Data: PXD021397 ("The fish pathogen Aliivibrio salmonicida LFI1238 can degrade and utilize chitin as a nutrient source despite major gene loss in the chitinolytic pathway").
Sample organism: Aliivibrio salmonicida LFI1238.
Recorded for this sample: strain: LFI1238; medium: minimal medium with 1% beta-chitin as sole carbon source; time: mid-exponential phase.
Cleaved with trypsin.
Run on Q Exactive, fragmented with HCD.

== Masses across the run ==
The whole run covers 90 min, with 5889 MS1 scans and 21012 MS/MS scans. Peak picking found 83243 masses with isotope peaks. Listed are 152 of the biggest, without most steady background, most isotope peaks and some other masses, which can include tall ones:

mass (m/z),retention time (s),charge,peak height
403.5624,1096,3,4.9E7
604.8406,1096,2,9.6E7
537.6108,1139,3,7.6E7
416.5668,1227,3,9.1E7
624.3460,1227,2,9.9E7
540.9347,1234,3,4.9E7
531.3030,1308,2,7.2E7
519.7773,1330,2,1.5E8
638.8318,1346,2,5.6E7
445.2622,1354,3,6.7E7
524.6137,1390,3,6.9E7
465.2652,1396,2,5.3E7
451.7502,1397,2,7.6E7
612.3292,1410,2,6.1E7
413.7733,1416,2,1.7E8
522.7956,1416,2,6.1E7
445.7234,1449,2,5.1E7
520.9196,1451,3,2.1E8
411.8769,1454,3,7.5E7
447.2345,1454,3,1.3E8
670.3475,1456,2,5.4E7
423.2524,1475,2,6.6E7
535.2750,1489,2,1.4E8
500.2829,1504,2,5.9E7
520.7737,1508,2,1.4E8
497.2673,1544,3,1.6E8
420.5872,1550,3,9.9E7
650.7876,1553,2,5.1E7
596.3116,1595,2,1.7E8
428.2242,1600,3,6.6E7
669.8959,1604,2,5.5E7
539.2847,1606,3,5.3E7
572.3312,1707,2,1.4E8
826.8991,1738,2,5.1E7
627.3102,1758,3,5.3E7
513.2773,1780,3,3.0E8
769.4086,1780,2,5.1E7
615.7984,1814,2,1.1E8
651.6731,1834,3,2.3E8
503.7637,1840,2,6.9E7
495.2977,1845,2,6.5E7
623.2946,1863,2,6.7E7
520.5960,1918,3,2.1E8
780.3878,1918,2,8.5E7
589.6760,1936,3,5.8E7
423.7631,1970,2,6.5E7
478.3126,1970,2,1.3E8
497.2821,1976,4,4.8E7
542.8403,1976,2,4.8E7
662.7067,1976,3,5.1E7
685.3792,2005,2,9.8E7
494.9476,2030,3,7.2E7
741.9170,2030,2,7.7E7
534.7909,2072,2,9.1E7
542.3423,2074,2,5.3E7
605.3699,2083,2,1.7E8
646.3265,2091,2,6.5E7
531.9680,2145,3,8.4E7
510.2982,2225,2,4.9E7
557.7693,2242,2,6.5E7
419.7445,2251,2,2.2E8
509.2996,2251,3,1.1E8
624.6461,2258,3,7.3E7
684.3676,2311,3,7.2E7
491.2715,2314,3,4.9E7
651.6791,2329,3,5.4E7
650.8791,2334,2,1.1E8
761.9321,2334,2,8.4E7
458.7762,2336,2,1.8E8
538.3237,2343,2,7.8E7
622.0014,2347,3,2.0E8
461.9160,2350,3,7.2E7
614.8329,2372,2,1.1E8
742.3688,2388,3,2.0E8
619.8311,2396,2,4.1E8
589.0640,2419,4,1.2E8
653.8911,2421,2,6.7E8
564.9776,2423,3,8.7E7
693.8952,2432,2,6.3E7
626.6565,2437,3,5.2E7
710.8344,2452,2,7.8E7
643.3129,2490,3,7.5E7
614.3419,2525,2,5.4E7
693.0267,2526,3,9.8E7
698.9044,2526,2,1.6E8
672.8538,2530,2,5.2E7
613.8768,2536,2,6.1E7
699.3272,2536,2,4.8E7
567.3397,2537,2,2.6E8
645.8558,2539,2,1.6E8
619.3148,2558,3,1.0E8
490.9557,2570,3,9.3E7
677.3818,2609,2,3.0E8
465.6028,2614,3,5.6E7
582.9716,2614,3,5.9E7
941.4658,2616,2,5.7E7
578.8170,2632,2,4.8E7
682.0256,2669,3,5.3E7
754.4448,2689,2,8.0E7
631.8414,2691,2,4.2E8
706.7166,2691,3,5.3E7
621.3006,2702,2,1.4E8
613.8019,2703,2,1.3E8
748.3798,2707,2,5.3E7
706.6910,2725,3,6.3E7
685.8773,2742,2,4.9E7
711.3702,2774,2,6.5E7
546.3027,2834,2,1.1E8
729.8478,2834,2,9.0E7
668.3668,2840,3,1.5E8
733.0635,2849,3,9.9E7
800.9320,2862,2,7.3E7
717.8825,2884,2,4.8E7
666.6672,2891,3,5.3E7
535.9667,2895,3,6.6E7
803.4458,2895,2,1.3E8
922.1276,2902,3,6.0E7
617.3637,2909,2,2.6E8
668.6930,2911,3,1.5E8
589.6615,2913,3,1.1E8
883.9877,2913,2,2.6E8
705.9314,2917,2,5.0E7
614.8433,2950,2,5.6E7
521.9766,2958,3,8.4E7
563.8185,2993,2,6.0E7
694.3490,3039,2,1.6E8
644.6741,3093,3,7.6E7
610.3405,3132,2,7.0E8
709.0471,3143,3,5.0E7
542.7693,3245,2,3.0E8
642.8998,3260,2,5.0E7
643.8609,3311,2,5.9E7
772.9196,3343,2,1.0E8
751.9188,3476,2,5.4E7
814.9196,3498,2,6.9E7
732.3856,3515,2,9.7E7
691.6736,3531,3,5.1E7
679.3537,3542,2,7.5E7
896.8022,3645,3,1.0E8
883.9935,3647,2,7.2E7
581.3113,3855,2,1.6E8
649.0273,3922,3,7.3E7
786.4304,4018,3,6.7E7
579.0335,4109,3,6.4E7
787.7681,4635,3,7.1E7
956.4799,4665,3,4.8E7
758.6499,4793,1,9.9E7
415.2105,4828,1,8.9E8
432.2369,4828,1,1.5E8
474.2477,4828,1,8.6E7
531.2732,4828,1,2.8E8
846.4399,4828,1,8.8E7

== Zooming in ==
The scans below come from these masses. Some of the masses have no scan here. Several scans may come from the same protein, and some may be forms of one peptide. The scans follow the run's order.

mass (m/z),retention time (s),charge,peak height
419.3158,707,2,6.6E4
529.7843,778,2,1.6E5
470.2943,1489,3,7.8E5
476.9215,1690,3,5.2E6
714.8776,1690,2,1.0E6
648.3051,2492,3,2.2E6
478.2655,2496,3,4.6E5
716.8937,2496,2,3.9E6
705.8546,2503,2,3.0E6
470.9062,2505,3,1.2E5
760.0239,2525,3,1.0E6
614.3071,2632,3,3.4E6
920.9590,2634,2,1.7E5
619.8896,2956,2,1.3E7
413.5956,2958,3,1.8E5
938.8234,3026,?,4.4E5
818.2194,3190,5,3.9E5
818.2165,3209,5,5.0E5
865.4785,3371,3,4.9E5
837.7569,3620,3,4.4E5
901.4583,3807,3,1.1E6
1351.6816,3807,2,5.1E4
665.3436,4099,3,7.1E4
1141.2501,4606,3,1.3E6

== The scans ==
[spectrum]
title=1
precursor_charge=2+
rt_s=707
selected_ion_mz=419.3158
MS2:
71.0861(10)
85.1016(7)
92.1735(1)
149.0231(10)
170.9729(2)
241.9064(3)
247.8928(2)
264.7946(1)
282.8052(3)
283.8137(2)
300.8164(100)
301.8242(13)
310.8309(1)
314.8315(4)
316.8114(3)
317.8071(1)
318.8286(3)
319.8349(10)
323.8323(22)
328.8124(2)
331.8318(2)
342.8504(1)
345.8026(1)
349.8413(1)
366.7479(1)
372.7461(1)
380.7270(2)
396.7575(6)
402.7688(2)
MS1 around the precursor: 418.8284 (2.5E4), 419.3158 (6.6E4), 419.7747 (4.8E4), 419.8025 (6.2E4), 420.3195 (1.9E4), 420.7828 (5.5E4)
Hits: not identified

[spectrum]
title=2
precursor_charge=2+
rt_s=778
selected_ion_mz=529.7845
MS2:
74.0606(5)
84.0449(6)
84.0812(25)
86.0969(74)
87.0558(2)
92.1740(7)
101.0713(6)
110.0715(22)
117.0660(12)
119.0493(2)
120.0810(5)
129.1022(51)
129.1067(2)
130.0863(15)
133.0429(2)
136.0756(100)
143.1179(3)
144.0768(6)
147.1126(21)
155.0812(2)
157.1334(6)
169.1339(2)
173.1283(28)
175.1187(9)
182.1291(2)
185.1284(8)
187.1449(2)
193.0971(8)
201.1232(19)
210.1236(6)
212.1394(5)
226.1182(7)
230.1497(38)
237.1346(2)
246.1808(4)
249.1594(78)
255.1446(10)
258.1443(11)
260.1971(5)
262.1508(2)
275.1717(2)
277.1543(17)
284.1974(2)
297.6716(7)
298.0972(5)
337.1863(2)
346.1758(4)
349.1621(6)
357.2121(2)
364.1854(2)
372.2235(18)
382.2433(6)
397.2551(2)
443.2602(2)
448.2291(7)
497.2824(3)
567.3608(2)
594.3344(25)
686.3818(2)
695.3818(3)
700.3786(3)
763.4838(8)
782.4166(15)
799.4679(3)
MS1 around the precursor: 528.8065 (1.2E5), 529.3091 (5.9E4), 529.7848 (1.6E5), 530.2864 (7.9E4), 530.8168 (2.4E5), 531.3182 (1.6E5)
Hits:
1. YLSTPGGHVK (confidence 0.99)
Ion assignments: 74.0606 imm(T); 84.0812 imm(K-NH3); 86.0969 imm(L/I); 110.0715 imm(H); 129.1022 y1-H2O; 130.0863 y1-NH3; 136.0756 imm(Y); 147.1126 y1; 155.0812 internal PG; 173.1283 internal LS-CO; 201.1232 internal LS; 237.1346 internal HV; 246.1808 y2; 249.1594 a2; 277.1543 b2; 297.6716 y6(2+); 346.1758 b3-H2O; 349.1621 internal PGGH; 364.1854 b3; 448.2291 internal PGGHV; 497.2824 y5; 594.3344 y6; 695.3818 y7; 782.4166 y8

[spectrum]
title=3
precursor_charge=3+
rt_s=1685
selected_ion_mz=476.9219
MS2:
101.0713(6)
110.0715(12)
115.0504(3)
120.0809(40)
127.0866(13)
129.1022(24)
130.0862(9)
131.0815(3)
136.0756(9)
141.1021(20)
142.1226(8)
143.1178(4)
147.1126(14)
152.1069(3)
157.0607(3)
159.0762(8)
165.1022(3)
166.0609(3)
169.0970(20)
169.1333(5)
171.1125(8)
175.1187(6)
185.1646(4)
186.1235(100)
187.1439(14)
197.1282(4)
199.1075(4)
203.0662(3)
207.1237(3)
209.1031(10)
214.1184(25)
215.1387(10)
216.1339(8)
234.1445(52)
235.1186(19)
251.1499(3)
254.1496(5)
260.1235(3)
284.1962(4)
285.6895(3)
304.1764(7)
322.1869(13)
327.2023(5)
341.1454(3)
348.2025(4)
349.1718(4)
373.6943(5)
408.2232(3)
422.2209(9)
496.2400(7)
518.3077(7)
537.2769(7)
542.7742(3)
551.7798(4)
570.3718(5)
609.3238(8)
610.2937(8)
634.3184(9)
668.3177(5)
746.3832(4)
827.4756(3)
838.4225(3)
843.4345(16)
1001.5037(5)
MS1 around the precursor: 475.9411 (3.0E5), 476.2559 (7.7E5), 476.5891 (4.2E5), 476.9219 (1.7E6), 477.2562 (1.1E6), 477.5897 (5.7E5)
Hits:
1. NVLTGTPHIFDSK (confidence 0.99)
Ion assignments: 110.0715 imm(H); 120.0809 imm(F); 129.1022 y1-H2O; 130.0862 y1-NH3; 131.0815 internal TG-CO; 147.1126 y1; 159.0762 internal TG; 186.1235 a2; 187.1439 internal LT-CO; 197.1282 internal LT-H2O; 199.1075 internal TP; 203.0662 internal DS; 207.1237 internal PH-CO; 214.1184 b2; 215.1387 internal LT; 216.1339 y2-H2O; 234.1445 y2; 235.1186 internal PH; 251.1499 internal HI; 260.1235 internal TGT; 327.2023 b3; 348.2025 internal PHI; 349.1718 y3; 373.6943 y6(2+); 422.2209 y7(2+); 496.2400 y4; 542.7742 y10-H2O(2+); 551.7798 y10(2+); 609.3238 y5; 610.2937 internal PHIFD; 746.3832 y6; 843.4345 y7; 1001.5037 y9
Apparently also in the isolation window: IGLMGYAAR/2 at m/z 476.26, with 171.1125 b2; 175.1187 y1; 284.1962 b3; 537.2769 y5; 668.3177 y6; 838.4225 y8

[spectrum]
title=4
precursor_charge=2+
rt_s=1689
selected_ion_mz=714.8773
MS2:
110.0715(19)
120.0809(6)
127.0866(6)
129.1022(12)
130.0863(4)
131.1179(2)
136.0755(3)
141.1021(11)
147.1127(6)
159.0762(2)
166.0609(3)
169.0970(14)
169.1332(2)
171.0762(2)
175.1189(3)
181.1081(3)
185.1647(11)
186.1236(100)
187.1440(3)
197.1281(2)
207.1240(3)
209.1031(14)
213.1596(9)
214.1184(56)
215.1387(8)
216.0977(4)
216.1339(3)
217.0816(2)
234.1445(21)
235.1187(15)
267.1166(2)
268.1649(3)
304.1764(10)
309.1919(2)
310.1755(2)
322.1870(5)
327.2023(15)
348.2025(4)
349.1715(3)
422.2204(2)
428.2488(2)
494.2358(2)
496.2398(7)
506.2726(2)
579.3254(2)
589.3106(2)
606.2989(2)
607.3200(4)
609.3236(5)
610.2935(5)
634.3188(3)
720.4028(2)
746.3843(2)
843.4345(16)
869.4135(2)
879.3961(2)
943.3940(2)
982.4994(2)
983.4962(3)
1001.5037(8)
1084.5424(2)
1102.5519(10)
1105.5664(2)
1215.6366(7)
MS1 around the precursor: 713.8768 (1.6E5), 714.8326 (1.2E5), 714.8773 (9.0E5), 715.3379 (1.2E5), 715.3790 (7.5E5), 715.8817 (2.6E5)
Same neutral mass as scan 3, at another charge and at about the same time. The peaks in common include that scan's y2, y3, y4, y5, y6, y7, y7(2+) and y9.
Hits:
1. NVLTGTPHIFDSK (confidence 0.99)
Ion assignments: 110.0715 imm(H); 120.0809 imm(F); 129.1022 y1-H2O; 130.0863 y1-NH3; 147.1127 y1; 159.0762 internal TG; 185.1647 internal VL-CO; 186.1236 a2; 187.1440 internal LT-CO; 197.1281 internal LT-H2O; 207.1240 internal PH-CO; 213.1596 internal VL; 214.1184 b2; 215.1387 internal LT; 216.1339 y2-H2O; 234.1445 y2; 235.1187 internal PH; 309.1919 b3-H2O; 310.1755 b3-NH3; 327.2023 b3; 348.2025 internal PHI; 349.1715 y3; 422.2204 y7(2+); 428.2488 b4; 496.2398 y4; 609.3236 y5; 610.2935 internal PHIFD; 746.3843 y6; 843.4345 y7; 983.4962 y9-H2O; 1001.5037 y9; 1084.5424 y10-H2O; 1102.5519 y10; 1215.6366 y11

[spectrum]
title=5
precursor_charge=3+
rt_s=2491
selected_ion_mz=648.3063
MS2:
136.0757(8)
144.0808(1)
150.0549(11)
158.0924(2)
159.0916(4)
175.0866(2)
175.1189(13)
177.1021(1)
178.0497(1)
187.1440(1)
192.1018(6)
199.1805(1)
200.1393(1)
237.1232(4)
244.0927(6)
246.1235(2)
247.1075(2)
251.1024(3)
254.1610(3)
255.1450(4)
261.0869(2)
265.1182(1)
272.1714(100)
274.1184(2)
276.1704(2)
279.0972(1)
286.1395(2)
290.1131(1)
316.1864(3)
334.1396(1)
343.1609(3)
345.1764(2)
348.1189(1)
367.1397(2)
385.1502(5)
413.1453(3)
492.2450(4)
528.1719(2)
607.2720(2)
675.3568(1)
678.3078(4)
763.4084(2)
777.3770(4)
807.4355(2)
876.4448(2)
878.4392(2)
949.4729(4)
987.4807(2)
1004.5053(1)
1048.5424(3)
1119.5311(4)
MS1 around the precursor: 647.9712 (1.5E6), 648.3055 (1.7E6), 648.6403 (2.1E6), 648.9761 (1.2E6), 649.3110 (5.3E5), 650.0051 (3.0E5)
Hits: none found

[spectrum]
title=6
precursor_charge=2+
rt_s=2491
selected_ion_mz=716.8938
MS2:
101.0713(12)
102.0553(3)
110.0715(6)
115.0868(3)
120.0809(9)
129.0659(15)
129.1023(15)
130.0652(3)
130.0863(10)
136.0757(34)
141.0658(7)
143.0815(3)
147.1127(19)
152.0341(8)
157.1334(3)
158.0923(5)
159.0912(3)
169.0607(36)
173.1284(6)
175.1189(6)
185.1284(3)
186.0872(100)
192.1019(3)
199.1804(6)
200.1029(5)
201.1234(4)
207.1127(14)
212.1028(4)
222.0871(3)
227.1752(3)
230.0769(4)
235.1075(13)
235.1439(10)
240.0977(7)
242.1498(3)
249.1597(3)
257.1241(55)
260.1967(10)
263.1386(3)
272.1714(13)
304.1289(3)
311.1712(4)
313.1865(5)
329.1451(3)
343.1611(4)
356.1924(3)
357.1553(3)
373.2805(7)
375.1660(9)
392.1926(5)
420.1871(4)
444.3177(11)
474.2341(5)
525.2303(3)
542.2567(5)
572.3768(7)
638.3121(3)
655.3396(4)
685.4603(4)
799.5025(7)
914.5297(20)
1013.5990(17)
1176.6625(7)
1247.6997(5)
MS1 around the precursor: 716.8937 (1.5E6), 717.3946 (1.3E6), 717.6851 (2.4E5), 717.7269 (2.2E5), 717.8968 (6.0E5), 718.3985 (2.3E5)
Hits:
1. GQAYVDNLQALIK (confidence 0.99)
Ion assignments: 101.0713 imm(Q); 129.1023 y1-H2O; 130.0863 y1-NH3; 136.0757 imm(Y); 147.1127 y1; 157.1334 internal AL-CO; 158.0923 a2; 169.0607 b2-NH3; 185.1284 internal AL; 186.0872 b2; 199.1804 internal LI-CO; 200.1029 internal QA; 207.1127 internal AY-CO; 227.1752 internal LI; 230.0769 internal DN; 235.1075 internal AY; 235.1439 internal YV-CO; 240.0977 b3-NH3; 242.1498 internal LQ; 257.1241 b3; 260.1967 y2; 263.1386 internal YV; 313.1865 internal LQA; 329.1451 internal VDN; 343.1611 internal DNL; 356.1924 internal NLQ; 373.2805 y3; 392.1926 a4; 420.1871 b4; 444.3177 y4; 572.3768 y5; 685.4603 y6; 799.5025 y7; 914.5297 y8; 1013.5990 y9; 1176.6625 y10; 1247.6997 y11

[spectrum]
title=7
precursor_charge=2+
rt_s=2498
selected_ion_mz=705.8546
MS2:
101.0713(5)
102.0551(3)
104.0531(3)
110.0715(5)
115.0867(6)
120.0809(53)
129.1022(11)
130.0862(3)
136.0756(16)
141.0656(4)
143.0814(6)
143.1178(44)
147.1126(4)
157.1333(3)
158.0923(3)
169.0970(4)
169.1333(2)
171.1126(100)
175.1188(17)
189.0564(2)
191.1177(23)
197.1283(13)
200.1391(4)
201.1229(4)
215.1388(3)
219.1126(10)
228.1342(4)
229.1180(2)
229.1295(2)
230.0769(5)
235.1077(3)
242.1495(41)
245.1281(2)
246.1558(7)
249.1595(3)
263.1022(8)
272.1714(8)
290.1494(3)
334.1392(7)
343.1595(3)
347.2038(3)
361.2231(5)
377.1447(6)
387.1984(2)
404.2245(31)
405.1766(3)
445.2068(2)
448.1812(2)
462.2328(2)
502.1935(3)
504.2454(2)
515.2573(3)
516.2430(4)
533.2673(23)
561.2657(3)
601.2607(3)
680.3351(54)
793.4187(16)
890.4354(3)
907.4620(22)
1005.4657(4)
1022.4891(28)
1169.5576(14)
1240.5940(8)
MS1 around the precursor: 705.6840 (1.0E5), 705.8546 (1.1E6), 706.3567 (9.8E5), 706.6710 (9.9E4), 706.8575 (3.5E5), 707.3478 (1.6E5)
Hits:
1. VAAFDNLFEGTAR (confidence 0.99)
Ion assignments: 102.0551 imm(E); 115.0867 internal AA-CO; 120.0809 imm(F); 143.0814 internal AA; 143.1178 a2; 158.0923 y1-NH3; 171.1126 b2; 175.1188 y1; 191.1177 internal AF-CO; 200.1391 internal NL-CO; 219.1126 internal AF; 228.1342 internal NL; 229.1295 y2-NH3; 230.0769 internal DN; 235.1077 internal FD-CO; 242.1495 b3; 246.1558 y2; 263.1022 internal FD; 290.1494 internal AAF; 334.1392 internal AFD; 343.1595 internal DNL; 347.2038 y3; 377.1447 internal FDN; 387.1984 y4-NH3; 404.2245 y4; 405.1766 internal AAFD; 448.1812 internal AFDN; 504.2454 b5; 515.2573 y5-H2O; 516.2430 y5-NH3; 533.2673 y5; 601.2607 b6-NH3; 680.3351 y6; 793.4187 y7; 890.4354 y8-NH3; 907.4620 y8; 1005.4657 y9-NH3; 1022.4891 y9; 1169.5576 y10; 1240.5940 y11

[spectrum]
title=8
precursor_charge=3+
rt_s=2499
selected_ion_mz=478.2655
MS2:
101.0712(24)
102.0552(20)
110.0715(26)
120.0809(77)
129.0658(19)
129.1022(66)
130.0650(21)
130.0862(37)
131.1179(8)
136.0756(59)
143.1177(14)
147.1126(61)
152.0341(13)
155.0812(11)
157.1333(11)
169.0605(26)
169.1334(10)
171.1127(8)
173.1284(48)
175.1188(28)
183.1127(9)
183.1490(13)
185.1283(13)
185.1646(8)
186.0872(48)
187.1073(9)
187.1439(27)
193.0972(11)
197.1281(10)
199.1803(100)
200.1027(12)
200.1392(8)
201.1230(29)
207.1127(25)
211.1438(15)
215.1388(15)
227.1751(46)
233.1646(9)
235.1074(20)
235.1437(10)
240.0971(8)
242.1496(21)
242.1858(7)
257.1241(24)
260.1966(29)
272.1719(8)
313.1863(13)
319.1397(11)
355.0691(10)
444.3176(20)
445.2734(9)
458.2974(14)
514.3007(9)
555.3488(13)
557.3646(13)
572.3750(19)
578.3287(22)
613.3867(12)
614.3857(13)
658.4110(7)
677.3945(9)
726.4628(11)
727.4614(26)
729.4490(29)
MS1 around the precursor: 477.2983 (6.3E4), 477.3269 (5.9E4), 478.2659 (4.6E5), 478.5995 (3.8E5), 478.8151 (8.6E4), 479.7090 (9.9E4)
The same neutral mass as scan 6, at another charge and at about the same time. Recurring here: that scan's b2, b3, y1, y2, y4 and y5.
Hits:
1. GQAYVDNLQALIK (confidence 0.99)
Ion assignments: 101.0712 imm(Q); 129.1022 y1-H2O; 130.0862 y1-NH3; 136.0756 imm(Y); 147.1126 y1; 169.0605 b2-NH3; 186.0872 b2; 187.1439 y3(2+); 240.0971 b3-NH3; 242.1858 y2-H2O; 257.1241 b3; 260.1966 y2; 313.1863 internal LQA; 444.3176 y4; 555.3488 y5-NH3; 572.3750 y5

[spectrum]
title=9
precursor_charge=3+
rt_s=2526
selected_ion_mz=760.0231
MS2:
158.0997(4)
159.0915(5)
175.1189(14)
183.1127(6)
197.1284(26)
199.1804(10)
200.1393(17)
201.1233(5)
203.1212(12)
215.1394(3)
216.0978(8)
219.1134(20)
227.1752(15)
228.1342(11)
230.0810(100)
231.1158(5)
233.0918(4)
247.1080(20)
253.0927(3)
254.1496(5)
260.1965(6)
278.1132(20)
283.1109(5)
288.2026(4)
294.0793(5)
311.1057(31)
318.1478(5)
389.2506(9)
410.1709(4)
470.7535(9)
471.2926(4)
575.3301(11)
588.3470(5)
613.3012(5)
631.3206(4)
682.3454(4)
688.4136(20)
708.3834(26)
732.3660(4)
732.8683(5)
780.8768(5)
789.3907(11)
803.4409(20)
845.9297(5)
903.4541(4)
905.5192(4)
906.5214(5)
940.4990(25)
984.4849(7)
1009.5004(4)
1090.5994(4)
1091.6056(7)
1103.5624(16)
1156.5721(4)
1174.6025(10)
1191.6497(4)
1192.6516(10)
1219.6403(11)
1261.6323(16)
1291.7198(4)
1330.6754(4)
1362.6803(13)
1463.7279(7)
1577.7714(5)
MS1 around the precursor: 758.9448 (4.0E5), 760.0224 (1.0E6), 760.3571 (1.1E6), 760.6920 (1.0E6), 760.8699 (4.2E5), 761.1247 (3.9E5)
Hits:
1. YM[+15.9949]YNLNTTSAYHDLWTLR (confidence 0.99)
Ion assignments: 159.0915 imm(W); 175.1189 y1; 247.1080 b2-CH4SO; 283.1109 a2; 288.2026 y2; 311.1057 b2; 389.2506 y3; 410.1709 b3-CH4SO; 470.7535 y7(2+); 575.3301 y4; 631.3206 y10(2+); 688.4136 y5; 732.3660 y12(2+); 732.8683 y12(2+) M+1; 780.8768 y13-NH3(2+); 789.3907 y13(2+); 803.4409 y6; 845.9297 y14(2+); 940.4990 y7; 984.4849 y16(2+); 1103.5624 y8; 1174.6025 y9; 1261.6323 y10; 1362.6803 y11; 1463.7279 y12; 1577.7714 y13

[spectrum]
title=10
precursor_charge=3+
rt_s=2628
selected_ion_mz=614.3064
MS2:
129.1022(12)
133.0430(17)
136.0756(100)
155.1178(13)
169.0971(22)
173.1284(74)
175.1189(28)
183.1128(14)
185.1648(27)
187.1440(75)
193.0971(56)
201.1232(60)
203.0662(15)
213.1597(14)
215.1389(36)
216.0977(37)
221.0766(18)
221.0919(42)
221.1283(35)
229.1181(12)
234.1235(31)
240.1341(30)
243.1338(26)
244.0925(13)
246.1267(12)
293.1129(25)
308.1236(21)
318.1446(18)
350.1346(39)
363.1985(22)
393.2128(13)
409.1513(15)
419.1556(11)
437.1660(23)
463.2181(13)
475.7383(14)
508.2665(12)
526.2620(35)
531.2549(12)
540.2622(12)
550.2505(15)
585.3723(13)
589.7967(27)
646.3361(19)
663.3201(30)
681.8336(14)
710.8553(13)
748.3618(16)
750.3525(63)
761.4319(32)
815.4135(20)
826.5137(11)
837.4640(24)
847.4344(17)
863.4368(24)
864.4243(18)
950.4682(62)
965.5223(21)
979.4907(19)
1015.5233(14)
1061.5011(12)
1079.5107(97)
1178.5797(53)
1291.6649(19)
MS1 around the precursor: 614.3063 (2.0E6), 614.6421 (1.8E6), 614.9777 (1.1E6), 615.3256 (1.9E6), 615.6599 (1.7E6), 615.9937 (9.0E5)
Hits:
1. LSGYELVESLSHYSTR (confidence 0.99)
Ion assignments: 136.0756 imm(Y); 173.1284 a2; 175.1189 y1; 183.1128 b2-H2O; 185.1648 internal LV-CO; 193.0971 internal GY-CO; 201.1232 b2; 213.1597 internal LV; 215.1389 internal EL-CO; 221.0919 internal GY; 229.1181 internal VE; 240.1341 b3-H2O; 243.1338 internal EL; 293.1129 internal YE; 308.1236 internal SGY; 350.1346 internal GYE; 363.1985 y3; 437.1660 internal SGYE; 463.2181 internal GYEL; 475.7383 y8(2+); 526.2620 y4; 531.2549 y9-H2O(2+); 540.2622 y9(2+); 550.2505 b5; 589.7967 y10(2+); 646.3361 y11(2+); 663.3201 y5; 710.8553 y12(2+); 750.3525 y6; 863.4368 y7; 950.4682 y8; 1061.5011 y9-H2O; 1079.5107 y9; 1291.6649 y11

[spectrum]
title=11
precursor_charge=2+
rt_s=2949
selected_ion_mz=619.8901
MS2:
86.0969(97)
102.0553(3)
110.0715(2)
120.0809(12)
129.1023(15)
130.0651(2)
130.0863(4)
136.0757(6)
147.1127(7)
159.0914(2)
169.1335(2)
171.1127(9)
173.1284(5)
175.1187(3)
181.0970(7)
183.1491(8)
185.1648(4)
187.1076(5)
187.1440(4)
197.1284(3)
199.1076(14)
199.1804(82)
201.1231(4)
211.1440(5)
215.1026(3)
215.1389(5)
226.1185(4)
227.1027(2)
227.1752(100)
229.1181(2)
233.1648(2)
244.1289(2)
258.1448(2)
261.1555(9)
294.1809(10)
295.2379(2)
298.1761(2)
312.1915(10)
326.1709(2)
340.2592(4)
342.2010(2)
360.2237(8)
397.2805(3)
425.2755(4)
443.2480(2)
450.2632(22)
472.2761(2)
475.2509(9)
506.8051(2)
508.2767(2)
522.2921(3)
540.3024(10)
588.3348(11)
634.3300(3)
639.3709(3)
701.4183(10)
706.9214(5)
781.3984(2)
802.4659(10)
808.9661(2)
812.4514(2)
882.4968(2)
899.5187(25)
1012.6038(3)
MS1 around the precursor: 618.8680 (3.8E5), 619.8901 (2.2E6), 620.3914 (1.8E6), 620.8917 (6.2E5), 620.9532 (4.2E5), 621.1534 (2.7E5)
Hits:
1. LLLPTIIDVNK (confidence 0.99)
Ion assignments: 86.0969 imm(L/I); 129.1023 y1-H2O; 130.0863 y1-NH3; 147.1127 y1; 171.1127 internal PT-CO; 181.0970 internal PT-H2O; 183.1491 internal LP-CO; 187.1076 internal DV-CO; 187.1440 internal TI-CO; 197.1284 internal TI-H2O; 199.1076 internal PT; 199.1804 a2; 201.1231 internal ID-CO; 211.1440 internal LP; 215.1026 internal DV; 215.1389 internal TI; 227.1752 b2; 229.1181 internal ID; 244.1289 y2-NH3; 261.1555 y2; 294.1809 internal LPT-H2O; 312.1915 internal LPT; 340.2592 b3; 342.2010 internal IID; 360.2237 y3; 425.2755 internal LLPT; 443.2480 internal TIID; 450.2632 y8(2+); 475.2509 y4; 506.8051 y9(2+); 540.3024 internal PTIID; 588.3348 y5; 639.3709 internal PTIIDV; 701.4183 y6; 802.4659 y7; 882.4968 y8-NH3; 899.5187 y8; 1012.6038 y9

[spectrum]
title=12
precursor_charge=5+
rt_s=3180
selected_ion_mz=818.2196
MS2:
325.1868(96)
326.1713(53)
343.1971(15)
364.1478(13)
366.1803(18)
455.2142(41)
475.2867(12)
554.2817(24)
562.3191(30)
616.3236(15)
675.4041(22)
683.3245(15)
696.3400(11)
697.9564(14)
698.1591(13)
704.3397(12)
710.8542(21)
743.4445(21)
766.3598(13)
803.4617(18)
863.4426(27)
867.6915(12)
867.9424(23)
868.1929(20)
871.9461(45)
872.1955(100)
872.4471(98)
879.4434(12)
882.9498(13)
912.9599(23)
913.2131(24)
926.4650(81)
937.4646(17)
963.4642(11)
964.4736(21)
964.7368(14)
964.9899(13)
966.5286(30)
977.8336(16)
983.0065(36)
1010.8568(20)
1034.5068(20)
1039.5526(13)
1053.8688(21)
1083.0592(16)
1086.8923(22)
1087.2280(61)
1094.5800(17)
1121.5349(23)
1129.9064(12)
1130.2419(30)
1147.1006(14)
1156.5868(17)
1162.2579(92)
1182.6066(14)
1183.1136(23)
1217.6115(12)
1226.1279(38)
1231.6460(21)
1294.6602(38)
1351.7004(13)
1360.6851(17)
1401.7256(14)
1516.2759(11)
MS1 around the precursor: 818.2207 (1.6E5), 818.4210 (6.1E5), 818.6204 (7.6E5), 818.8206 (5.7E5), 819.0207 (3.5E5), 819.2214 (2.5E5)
Hits:
1. ITQPYPEVEVETIHSAQSLISEFKEHQYQLSNITK (confidence 0.99)
Ion assignments: 325.1868 b3-H2O; 326.1713 b3-NH3; 343.1971 b3; 364.1478 internal SEF; 455.2142 internal PEVE; 475.2867 y4; 554.2817 internal PEVEV; 562.3191 y5; 616.3236 y10(2+); 675.4041 y6; 683.3245 internal PEVEVE; 803.4617 y7; 863.4426 y22(3+); 882.9498 y14(2+); 926.4650 y15(2+); 966.5286 y8; 977.8336 y25(3+); 983.0065 y16(2+); 1010.8568 y26(3+); 1039.5526 y17(2+); 1053.8688 y27(3+); 1083.0592 y18(2+); 1086.8923 y28(3+); 1087.2280 y28(3+) M+1; 1094.5800 y9; 1129.9064 y29(3+); 1130.2419 y29(3+) M+1; 1147.1006 y19(2+); 1156.5868 b10; 1162.2579 y30(3+); 1182.6066 y20(2+); 1183.1136 y20(2+) M+1; 1217.6115 b22-H2O(2+); 1226.1279 y21(2+); 1231.6460 y10; 1294.6602 y22(2+); 1360.6851 y11; 1401.7256 y24(2+)

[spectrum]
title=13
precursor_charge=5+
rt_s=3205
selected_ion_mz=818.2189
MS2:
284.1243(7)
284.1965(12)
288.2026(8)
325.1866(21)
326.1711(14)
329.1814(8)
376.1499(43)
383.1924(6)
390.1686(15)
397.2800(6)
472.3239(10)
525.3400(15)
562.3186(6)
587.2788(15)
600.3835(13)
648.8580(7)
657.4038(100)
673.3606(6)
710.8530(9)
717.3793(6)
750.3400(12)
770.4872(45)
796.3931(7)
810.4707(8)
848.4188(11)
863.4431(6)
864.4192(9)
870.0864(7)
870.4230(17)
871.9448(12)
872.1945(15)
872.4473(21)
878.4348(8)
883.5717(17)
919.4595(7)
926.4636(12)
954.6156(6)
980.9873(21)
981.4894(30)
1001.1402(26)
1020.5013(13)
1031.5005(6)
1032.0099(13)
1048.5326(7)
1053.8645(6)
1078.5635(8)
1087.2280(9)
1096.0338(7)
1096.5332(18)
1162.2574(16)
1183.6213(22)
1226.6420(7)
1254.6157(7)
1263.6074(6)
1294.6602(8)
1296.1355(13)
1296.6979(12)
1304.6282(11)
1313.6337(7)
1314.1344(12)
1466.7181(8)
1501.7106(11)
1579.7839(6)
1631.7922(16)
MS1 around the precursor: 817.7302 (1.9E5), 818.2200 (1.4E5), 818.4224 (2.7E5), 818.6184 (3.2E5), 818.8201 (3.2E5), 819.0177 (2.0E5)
Hits:
1. TLNLQNTHFANVHGLDRDDLYSTPYDMALIGQALIR isolated at M+1 (confidence 0.90)
Ion assignments: 284.1965 internal LIG; 288.2026 y2; 329.1814 b3; 376.1499 internal PYD; 472.3239 y4; 600.3835 y5; 657.4038 y6; 770.4872 y7; 883.5717 y8; 954.6156 y9; 1001.1402 b26(3+); 1254.6157 b11; 1313.6337 b23(2+); 1314.1344 b23(2+) M+1

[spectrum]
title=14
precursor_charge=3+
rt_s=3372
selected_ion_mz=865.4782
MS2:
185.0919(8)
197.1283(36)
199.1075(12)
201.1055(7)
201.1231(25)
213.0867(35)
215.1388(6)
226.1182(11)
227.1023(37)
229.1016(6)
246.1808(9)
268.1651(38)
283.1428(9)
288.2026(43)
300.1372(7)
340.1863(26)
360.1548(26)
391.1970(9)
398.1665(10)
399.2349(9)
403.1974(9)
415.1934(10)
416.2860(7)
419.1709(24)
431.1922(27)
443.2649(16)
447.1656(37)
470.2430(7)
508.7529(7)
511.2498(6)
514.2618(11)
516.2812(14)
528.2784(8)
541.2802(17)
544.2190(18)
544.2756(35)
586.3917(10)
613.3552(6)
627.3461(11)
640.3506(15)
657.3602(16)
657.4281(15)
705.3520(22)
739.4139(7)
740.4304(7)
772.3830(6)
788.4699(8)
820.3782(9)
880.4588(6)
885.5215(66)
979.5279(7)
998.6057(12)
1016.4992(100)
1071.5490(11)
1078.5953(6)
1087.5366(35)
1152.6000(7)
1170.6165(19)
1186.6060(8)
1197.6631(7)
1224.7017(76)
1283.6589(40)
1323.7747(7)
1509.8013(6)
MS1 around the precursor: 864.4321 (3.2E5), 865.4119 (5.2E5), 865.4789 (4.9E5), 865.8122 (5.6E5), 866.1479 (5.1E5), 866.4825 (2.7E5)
Hits:
1. VTPDFALIDGNKVPELPMAGLAVVK (confidence 0.90)
Ion assignments: 201.1231 b2; 246.1808 y2; 300.1372 internal PMA; 340.1863 internal PEL; 360.1548 internal PDF; 399.2349 internal GNKV; 415.1934 internal DGNK; 416.2860 y4; 431.1922 internal PDFA; 443.2649 y9(2+); 470.2430 internal PMAGL; 541.2802 internal PMAGLA; 544.2756 internal PDFAL; 586.3917 y6; 657.3602 internal PDFALI; 657.4281 y7; 788.4699 y8; 885.5215 y9; 998.6057 y10; 1197.6631 y23(2+); 1224.7017 y12; 1323.7747 y13

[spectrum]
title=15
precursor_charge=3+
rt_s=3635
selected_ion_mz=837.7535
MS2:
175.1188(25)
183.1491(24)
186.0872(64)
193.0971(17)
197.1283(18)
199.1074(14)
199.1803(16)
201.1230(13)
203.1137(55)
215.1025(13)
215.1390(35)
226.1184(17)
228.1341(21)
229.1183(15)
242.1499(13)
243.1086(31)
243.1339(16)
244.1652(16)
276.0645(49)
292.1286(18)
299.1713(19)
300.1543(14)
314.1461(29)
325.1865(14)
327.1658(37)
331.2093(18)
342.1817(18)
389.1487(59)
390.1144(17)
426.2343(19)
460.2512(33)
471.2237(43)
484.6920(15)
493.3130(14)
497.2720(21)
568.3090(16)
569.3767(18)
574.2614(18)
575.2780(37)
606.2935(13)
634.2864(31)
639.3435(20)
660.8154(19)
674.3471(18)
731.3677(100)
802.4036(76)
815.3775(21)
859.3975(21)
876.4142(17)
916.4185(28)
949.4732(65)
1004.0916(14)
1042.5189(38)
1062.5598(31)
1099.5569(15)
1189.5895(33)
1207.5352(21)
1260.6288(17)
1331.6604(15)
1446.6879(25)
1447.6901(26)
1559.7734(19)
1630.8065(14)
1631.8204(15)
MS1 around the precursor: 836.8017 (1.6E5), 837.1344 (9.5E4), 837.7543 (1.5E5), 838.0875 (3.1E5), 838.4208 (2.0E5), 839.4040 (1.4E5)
Hits:
1. ELPPFEYPQGYQLFAGVDEVGR (confidence 0.90)
Ion assignments: 175.1188 y1; 215.1390 a2; 228.1341 internal AGV; 243.1339 b2; 331.2093 y3; 342.1817 internal PPF; 460.2512 y4; 471.2237 internal PPFE; 574.2614 internal PQGYQ; 575.2780 y5; 634.2864 internal PPFEY; 674.3471 y6; 731.3677 y7; 802.4036 y8; 876.4142 b7; 949.4732 y9; 1062.5598 y10

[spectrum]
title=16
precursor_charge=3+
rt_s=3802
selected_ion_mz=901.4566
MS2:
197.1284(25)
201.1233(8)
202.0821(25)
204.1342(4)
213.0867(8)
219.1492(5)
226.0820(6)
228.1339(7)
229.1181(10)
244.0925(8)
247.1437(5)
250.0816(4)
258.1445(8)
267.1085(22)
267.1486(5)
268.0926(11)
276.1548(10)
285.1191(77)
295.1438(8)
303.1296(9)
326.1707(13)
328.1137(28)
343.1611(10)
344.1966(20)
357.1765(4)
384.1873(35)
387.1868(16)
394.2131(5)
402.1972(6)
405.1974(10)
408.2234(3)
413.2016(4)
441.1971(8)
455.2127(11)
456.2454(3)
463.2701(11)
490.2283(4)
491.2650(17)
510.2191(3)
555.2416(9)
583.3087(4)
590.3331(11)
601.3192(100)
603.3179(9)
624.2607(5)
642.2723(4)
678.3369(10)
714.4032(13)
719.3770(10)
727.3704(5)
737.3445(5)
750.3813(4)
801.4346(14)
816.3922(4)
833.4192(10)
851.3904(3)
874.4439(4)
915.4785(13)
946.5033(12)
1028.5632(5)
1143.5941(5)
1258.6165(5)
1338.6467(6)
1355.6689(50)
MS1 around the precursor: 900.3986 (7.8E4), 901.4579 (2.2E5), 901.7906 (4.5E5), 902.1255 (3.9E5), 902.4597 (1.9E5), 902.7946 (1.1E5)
Hits:
1. NSTVPVFFVENLPDDLNSLPVEEK (confidence 0.99)
Ion assignments: 197.1284 internal VP; 201.1233 internal TV; 202.0821 b2; 213.0867 internal PD; 219.1492 internal VF-CO; 226.0820 internal EN-H2O; 228.1339 internal NL; 229.1181 internal VE; 244.0925 internal EN; 247.1437 internal VF; 258.1445 y2-H2O; 267.1486 internal FF-CO; 276.1548 y2; 285.1191 b3-H2O; 295.1438 internal FF; 303.1296 b3; 326.1707 internal LPD; 328.1137 internal PDD; 343.1611 internal VEN; 344.1966 internal PVF; 357.1765 internal ENL; 384.1873 b4-H2O; 387.1868 y3-H2O; 394.2131 internal VFF; 402.1972 b4; 405.1974 y3; 441.1971 internal LPDD; 455.2127 internal PVEE; 456.2454 internal VENL; 490.2283 internal FVEN; 491.2650 internal PVFF; 555.2416 internal PDDLN; 583.3087 y5-H2O; 590.3331 internal PVFFV; 601.3192 y5; 642.2723 internal PDDLNS; 678.3369 y12(2+); 714.4032 y6; 719.3770 internal PVFFVE; 727.3704 b7-H2O; 801.4346 y7; 874.4439 b8-H2O; 915.4785 y8; 1028.5632 y9; 1143.5941 y10; 1258.6165 y11; 1338.6467 y12-NH3; 1355.6689 y12

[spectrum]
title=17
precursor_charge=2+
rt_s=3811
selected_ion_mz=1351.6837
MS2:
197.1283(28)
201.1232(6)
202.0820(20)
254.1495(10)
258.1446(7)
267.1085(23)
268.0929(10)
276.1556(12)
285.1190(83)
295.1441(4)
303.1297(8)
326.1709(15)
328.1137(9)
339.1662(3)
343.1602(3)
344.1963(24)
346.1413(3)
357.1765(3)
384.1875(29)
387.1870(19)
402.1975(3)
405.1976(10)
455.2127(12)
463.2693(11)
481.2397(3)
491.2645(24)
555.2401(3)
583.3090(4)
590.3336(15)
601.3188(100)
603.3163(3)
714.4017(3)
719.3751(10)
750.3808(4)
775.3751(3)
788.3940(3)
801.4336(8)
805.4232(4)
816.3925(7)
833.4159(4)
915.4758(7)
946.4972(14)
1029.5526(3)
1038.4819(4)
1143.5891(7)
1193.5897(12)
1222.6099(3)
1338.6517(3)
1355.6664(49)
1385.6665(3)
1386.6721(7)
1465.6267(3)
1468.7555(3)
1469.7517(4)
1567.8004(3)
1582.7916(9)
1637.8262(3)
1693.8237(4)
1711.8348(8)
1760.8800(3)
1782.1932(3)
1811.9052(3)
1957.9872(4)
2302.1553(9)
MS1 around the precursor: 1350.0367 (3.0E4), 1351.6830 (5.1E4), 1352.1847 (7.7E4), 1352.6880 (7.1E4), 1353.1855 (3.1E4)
Same neutral mass as scan 16, at another charge and at about the same time. Recurring here: that scan's y2, y3, y5, y6, y7, y8, y10 and y12.
Hits:
1. NSTVPVFFVENLPDDLNSLPVEEK (confidence 0.99)
Ion assignments: 197.1283 internal VP; 201.1232 internal TV; 202.0820 b2; 258.1446 y2-H2O; 276.1556 y2; 285.1190 b3-H2O; 295.1441 internal FF; 303.1297 b3; 326.1709 internal LPD; 328.1137 internal PDD; 339.1662 internal ENL-H2O; 343.1602 internal VEN; 344.1963 internal PVF; 357.1765 internal ENL; 384.1875 b4-H2O; 387.1870 y3-H2O; 402.1975 b4; 405.1976 y3; 455.2127 internal PVEE; 481.2397 b5-H2O; 491.2645 internal PVFF; 555.2401 internal PDDLN; 583.3090 y5-H2O; 590.3336 internal PVFFV; 601.3188 y5; 714.4017 y6; 719.3751 internal PVFFVE; 801.4336 y7; 915.4758 y8; 1143.5891 y10; 1338.6517 y12-NH3; 1355.6664 y12; 1468.7555 y13; 1469.7517 y13 M+1; 1582.7916 y14; 1693.8237 y15-H2O; 1711.8348 y15; 1957.9872 y17

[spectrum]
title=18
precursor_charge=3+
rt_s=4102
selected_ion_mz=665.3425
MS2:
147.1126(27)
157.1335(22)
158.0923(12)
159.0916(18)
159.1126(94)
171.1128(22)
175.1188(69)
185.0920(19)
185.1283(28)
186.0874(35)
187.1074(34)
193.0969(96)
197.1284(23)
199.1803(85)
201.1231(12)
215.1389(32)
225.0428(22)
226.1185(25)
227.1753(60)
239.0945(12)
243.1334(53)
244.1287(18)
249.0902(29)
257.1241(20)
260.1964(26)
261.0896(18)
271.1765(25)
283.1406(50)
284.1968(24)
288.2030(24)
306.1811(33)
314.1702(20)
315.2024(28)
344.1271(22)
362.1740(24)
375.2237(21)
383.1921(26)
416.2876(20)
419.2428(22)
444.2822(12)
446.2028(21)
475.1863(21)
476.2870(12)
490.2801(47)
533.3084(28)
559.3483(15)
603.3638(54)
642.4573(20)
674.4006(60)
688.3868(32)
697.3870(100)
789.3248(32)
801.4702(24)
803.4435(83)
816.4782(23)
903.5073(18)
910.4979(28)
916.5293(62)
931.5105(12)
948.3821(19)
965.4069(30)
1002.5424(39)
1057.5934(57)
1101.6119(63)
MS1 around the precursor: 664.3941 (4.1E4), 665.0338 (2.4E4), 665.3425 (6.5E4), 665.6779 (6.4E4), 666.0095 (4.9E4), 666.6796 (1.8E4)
Hits: unknown

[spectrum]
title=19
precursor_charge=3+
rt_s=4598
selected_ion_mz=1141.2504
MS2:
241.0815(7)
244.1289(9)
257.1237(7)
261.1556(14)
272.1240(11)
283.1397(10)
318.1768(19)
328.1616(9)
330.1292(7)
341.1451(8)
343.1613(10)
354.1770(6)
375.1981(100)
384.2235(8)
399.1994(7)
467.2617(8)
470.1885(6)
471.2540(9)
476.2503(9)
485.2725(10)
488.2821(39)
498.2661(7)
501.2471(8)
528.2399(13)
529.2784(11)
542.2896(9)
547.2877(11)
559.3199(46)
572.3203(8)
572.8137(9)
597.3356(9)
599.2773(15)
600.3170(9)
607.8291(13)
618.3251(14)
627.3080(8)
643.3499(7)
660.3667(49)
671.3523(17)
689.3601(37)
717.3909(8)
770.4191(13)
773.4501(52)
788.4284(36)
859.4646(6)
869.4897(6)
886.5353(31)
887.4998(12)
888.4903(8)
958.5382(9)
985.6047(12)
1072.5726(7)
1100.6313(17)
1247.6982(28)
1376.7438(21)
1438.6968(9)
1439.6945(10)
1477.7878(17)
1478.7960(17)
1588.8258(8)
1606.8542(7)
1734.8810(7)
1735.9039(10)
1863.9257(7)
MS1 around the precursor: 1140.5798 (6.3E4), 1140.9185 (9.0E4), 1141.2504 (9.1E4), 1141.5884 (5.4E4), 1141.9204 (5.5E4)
Hits: no reliable match
Some peaks fit a peptide that may have been co-isolated: FGVTAAAAVVAGGAAAEAAEEQTEFDVILTAIGGNK/3 at m/z 1140.58, with 261.1556 y2; 318.1768 y3; 375.1981 y4; 476.2503 b5; 488.2821 y5; 547.2877 b6; 559.3199 y6; 618.3251 b7; 660.3667 y7; 689.3601 b8; 773.4501 y8; 788.4284 b9; 886.5353 y9; 887.4998 b10; 958.5382 b11; 985.6047 y10; 1072.5726 b13; 1100.6313 y11; 1247.6982 y12; 1376.7438 y13; 1477.7878 y14; 1734.8810 y16; 1863.9257 y17

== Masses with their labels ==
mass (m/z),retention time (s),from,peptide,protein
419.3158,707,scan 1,unassigned,-
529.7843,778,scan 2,YLSTPGGHVK,Exported amidase (B6EJY1)
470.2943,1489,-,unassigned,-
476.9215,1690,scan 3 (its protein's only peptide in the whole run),NVLTGTPHIFDSK,Membrane protein (B6EH13) (rests on one peptide)
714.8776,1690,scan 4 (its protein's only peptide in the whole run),NVLTGTPHIFDSK,Membrane protein (B6EH13) (rests on one peptide)
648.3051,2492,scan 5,unassigned,-
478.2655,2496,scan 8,GQAYVDNLQALIK,Exported amidase (B6EJY1)
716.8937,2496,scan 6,GQAYVDNLQALIK,Exported amidase (B6EJY1)
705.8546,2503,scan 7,VAAFDNLFEGTAR,Exported amidase (B6EJY1)
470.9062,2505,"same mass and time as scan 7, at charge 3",VAAFDNLFEGTAR,Exported amidase (B6EJY1)
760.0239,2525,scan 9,YM[+15.9949]YNLNTTSAYHDLWTLR,Exported amidase (B6EJY1)
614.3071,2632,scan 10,LSGYELVESLSHYSTR,Exported amidase (B6EJY1)
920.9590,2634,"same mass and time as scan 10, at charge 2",LSGYELVESLSHYSTR,Exported amidase (B6EJY1)
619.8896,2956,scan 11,LLLPTIIDVNK,Exported amidase (B6EJY1)
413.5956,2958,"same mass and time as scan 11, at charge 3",LLLPTIIDVNK,Exported amidase (B6EJY1)
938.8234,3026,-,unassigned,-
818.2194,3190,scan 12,ITQPYPEVEVETIHSAQSLISEFKEHQYQLSNITK,Exported amidase (B6EJY1)
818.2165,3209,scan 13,TLNLQNTHFANVHGLDRDDLYSTPYDMALIGQALIR isolated at M+1,dacA
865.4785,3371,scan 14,VTPDFALIDGNKVPELPMAGLAVVK,rnhB
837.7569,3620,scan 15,ELPPFEYPQGYQLFAGVDEVGR,rnhB
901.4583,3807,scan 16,NSTVPVFFVENLPDDLNSLPVEEK,Exported amidase (B6EJY1)
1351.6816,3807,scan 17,NSTVPVFFVENLPDDLNSLPVEEK,Exported amidase (B6EJY1)
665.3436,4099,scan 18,unassigned,-
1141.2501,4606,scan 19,unassigned,-

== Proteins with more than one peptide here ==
- Scans 2, 6, 7, 8, 9, 10, 11, 12, 16 and 17: 8 peptides of Exported amidase (VSAL_I1243, B6EJY1). These scans cover residues 35-93, 100-110, 201-241 and 250-278 of its 302 residues.
- Scans 14 and 15: 2 peptides of Ribonuclease HII (rnhB, B6EJW6). These scans cover residues 9-30 and 110-134 of its 207 residues.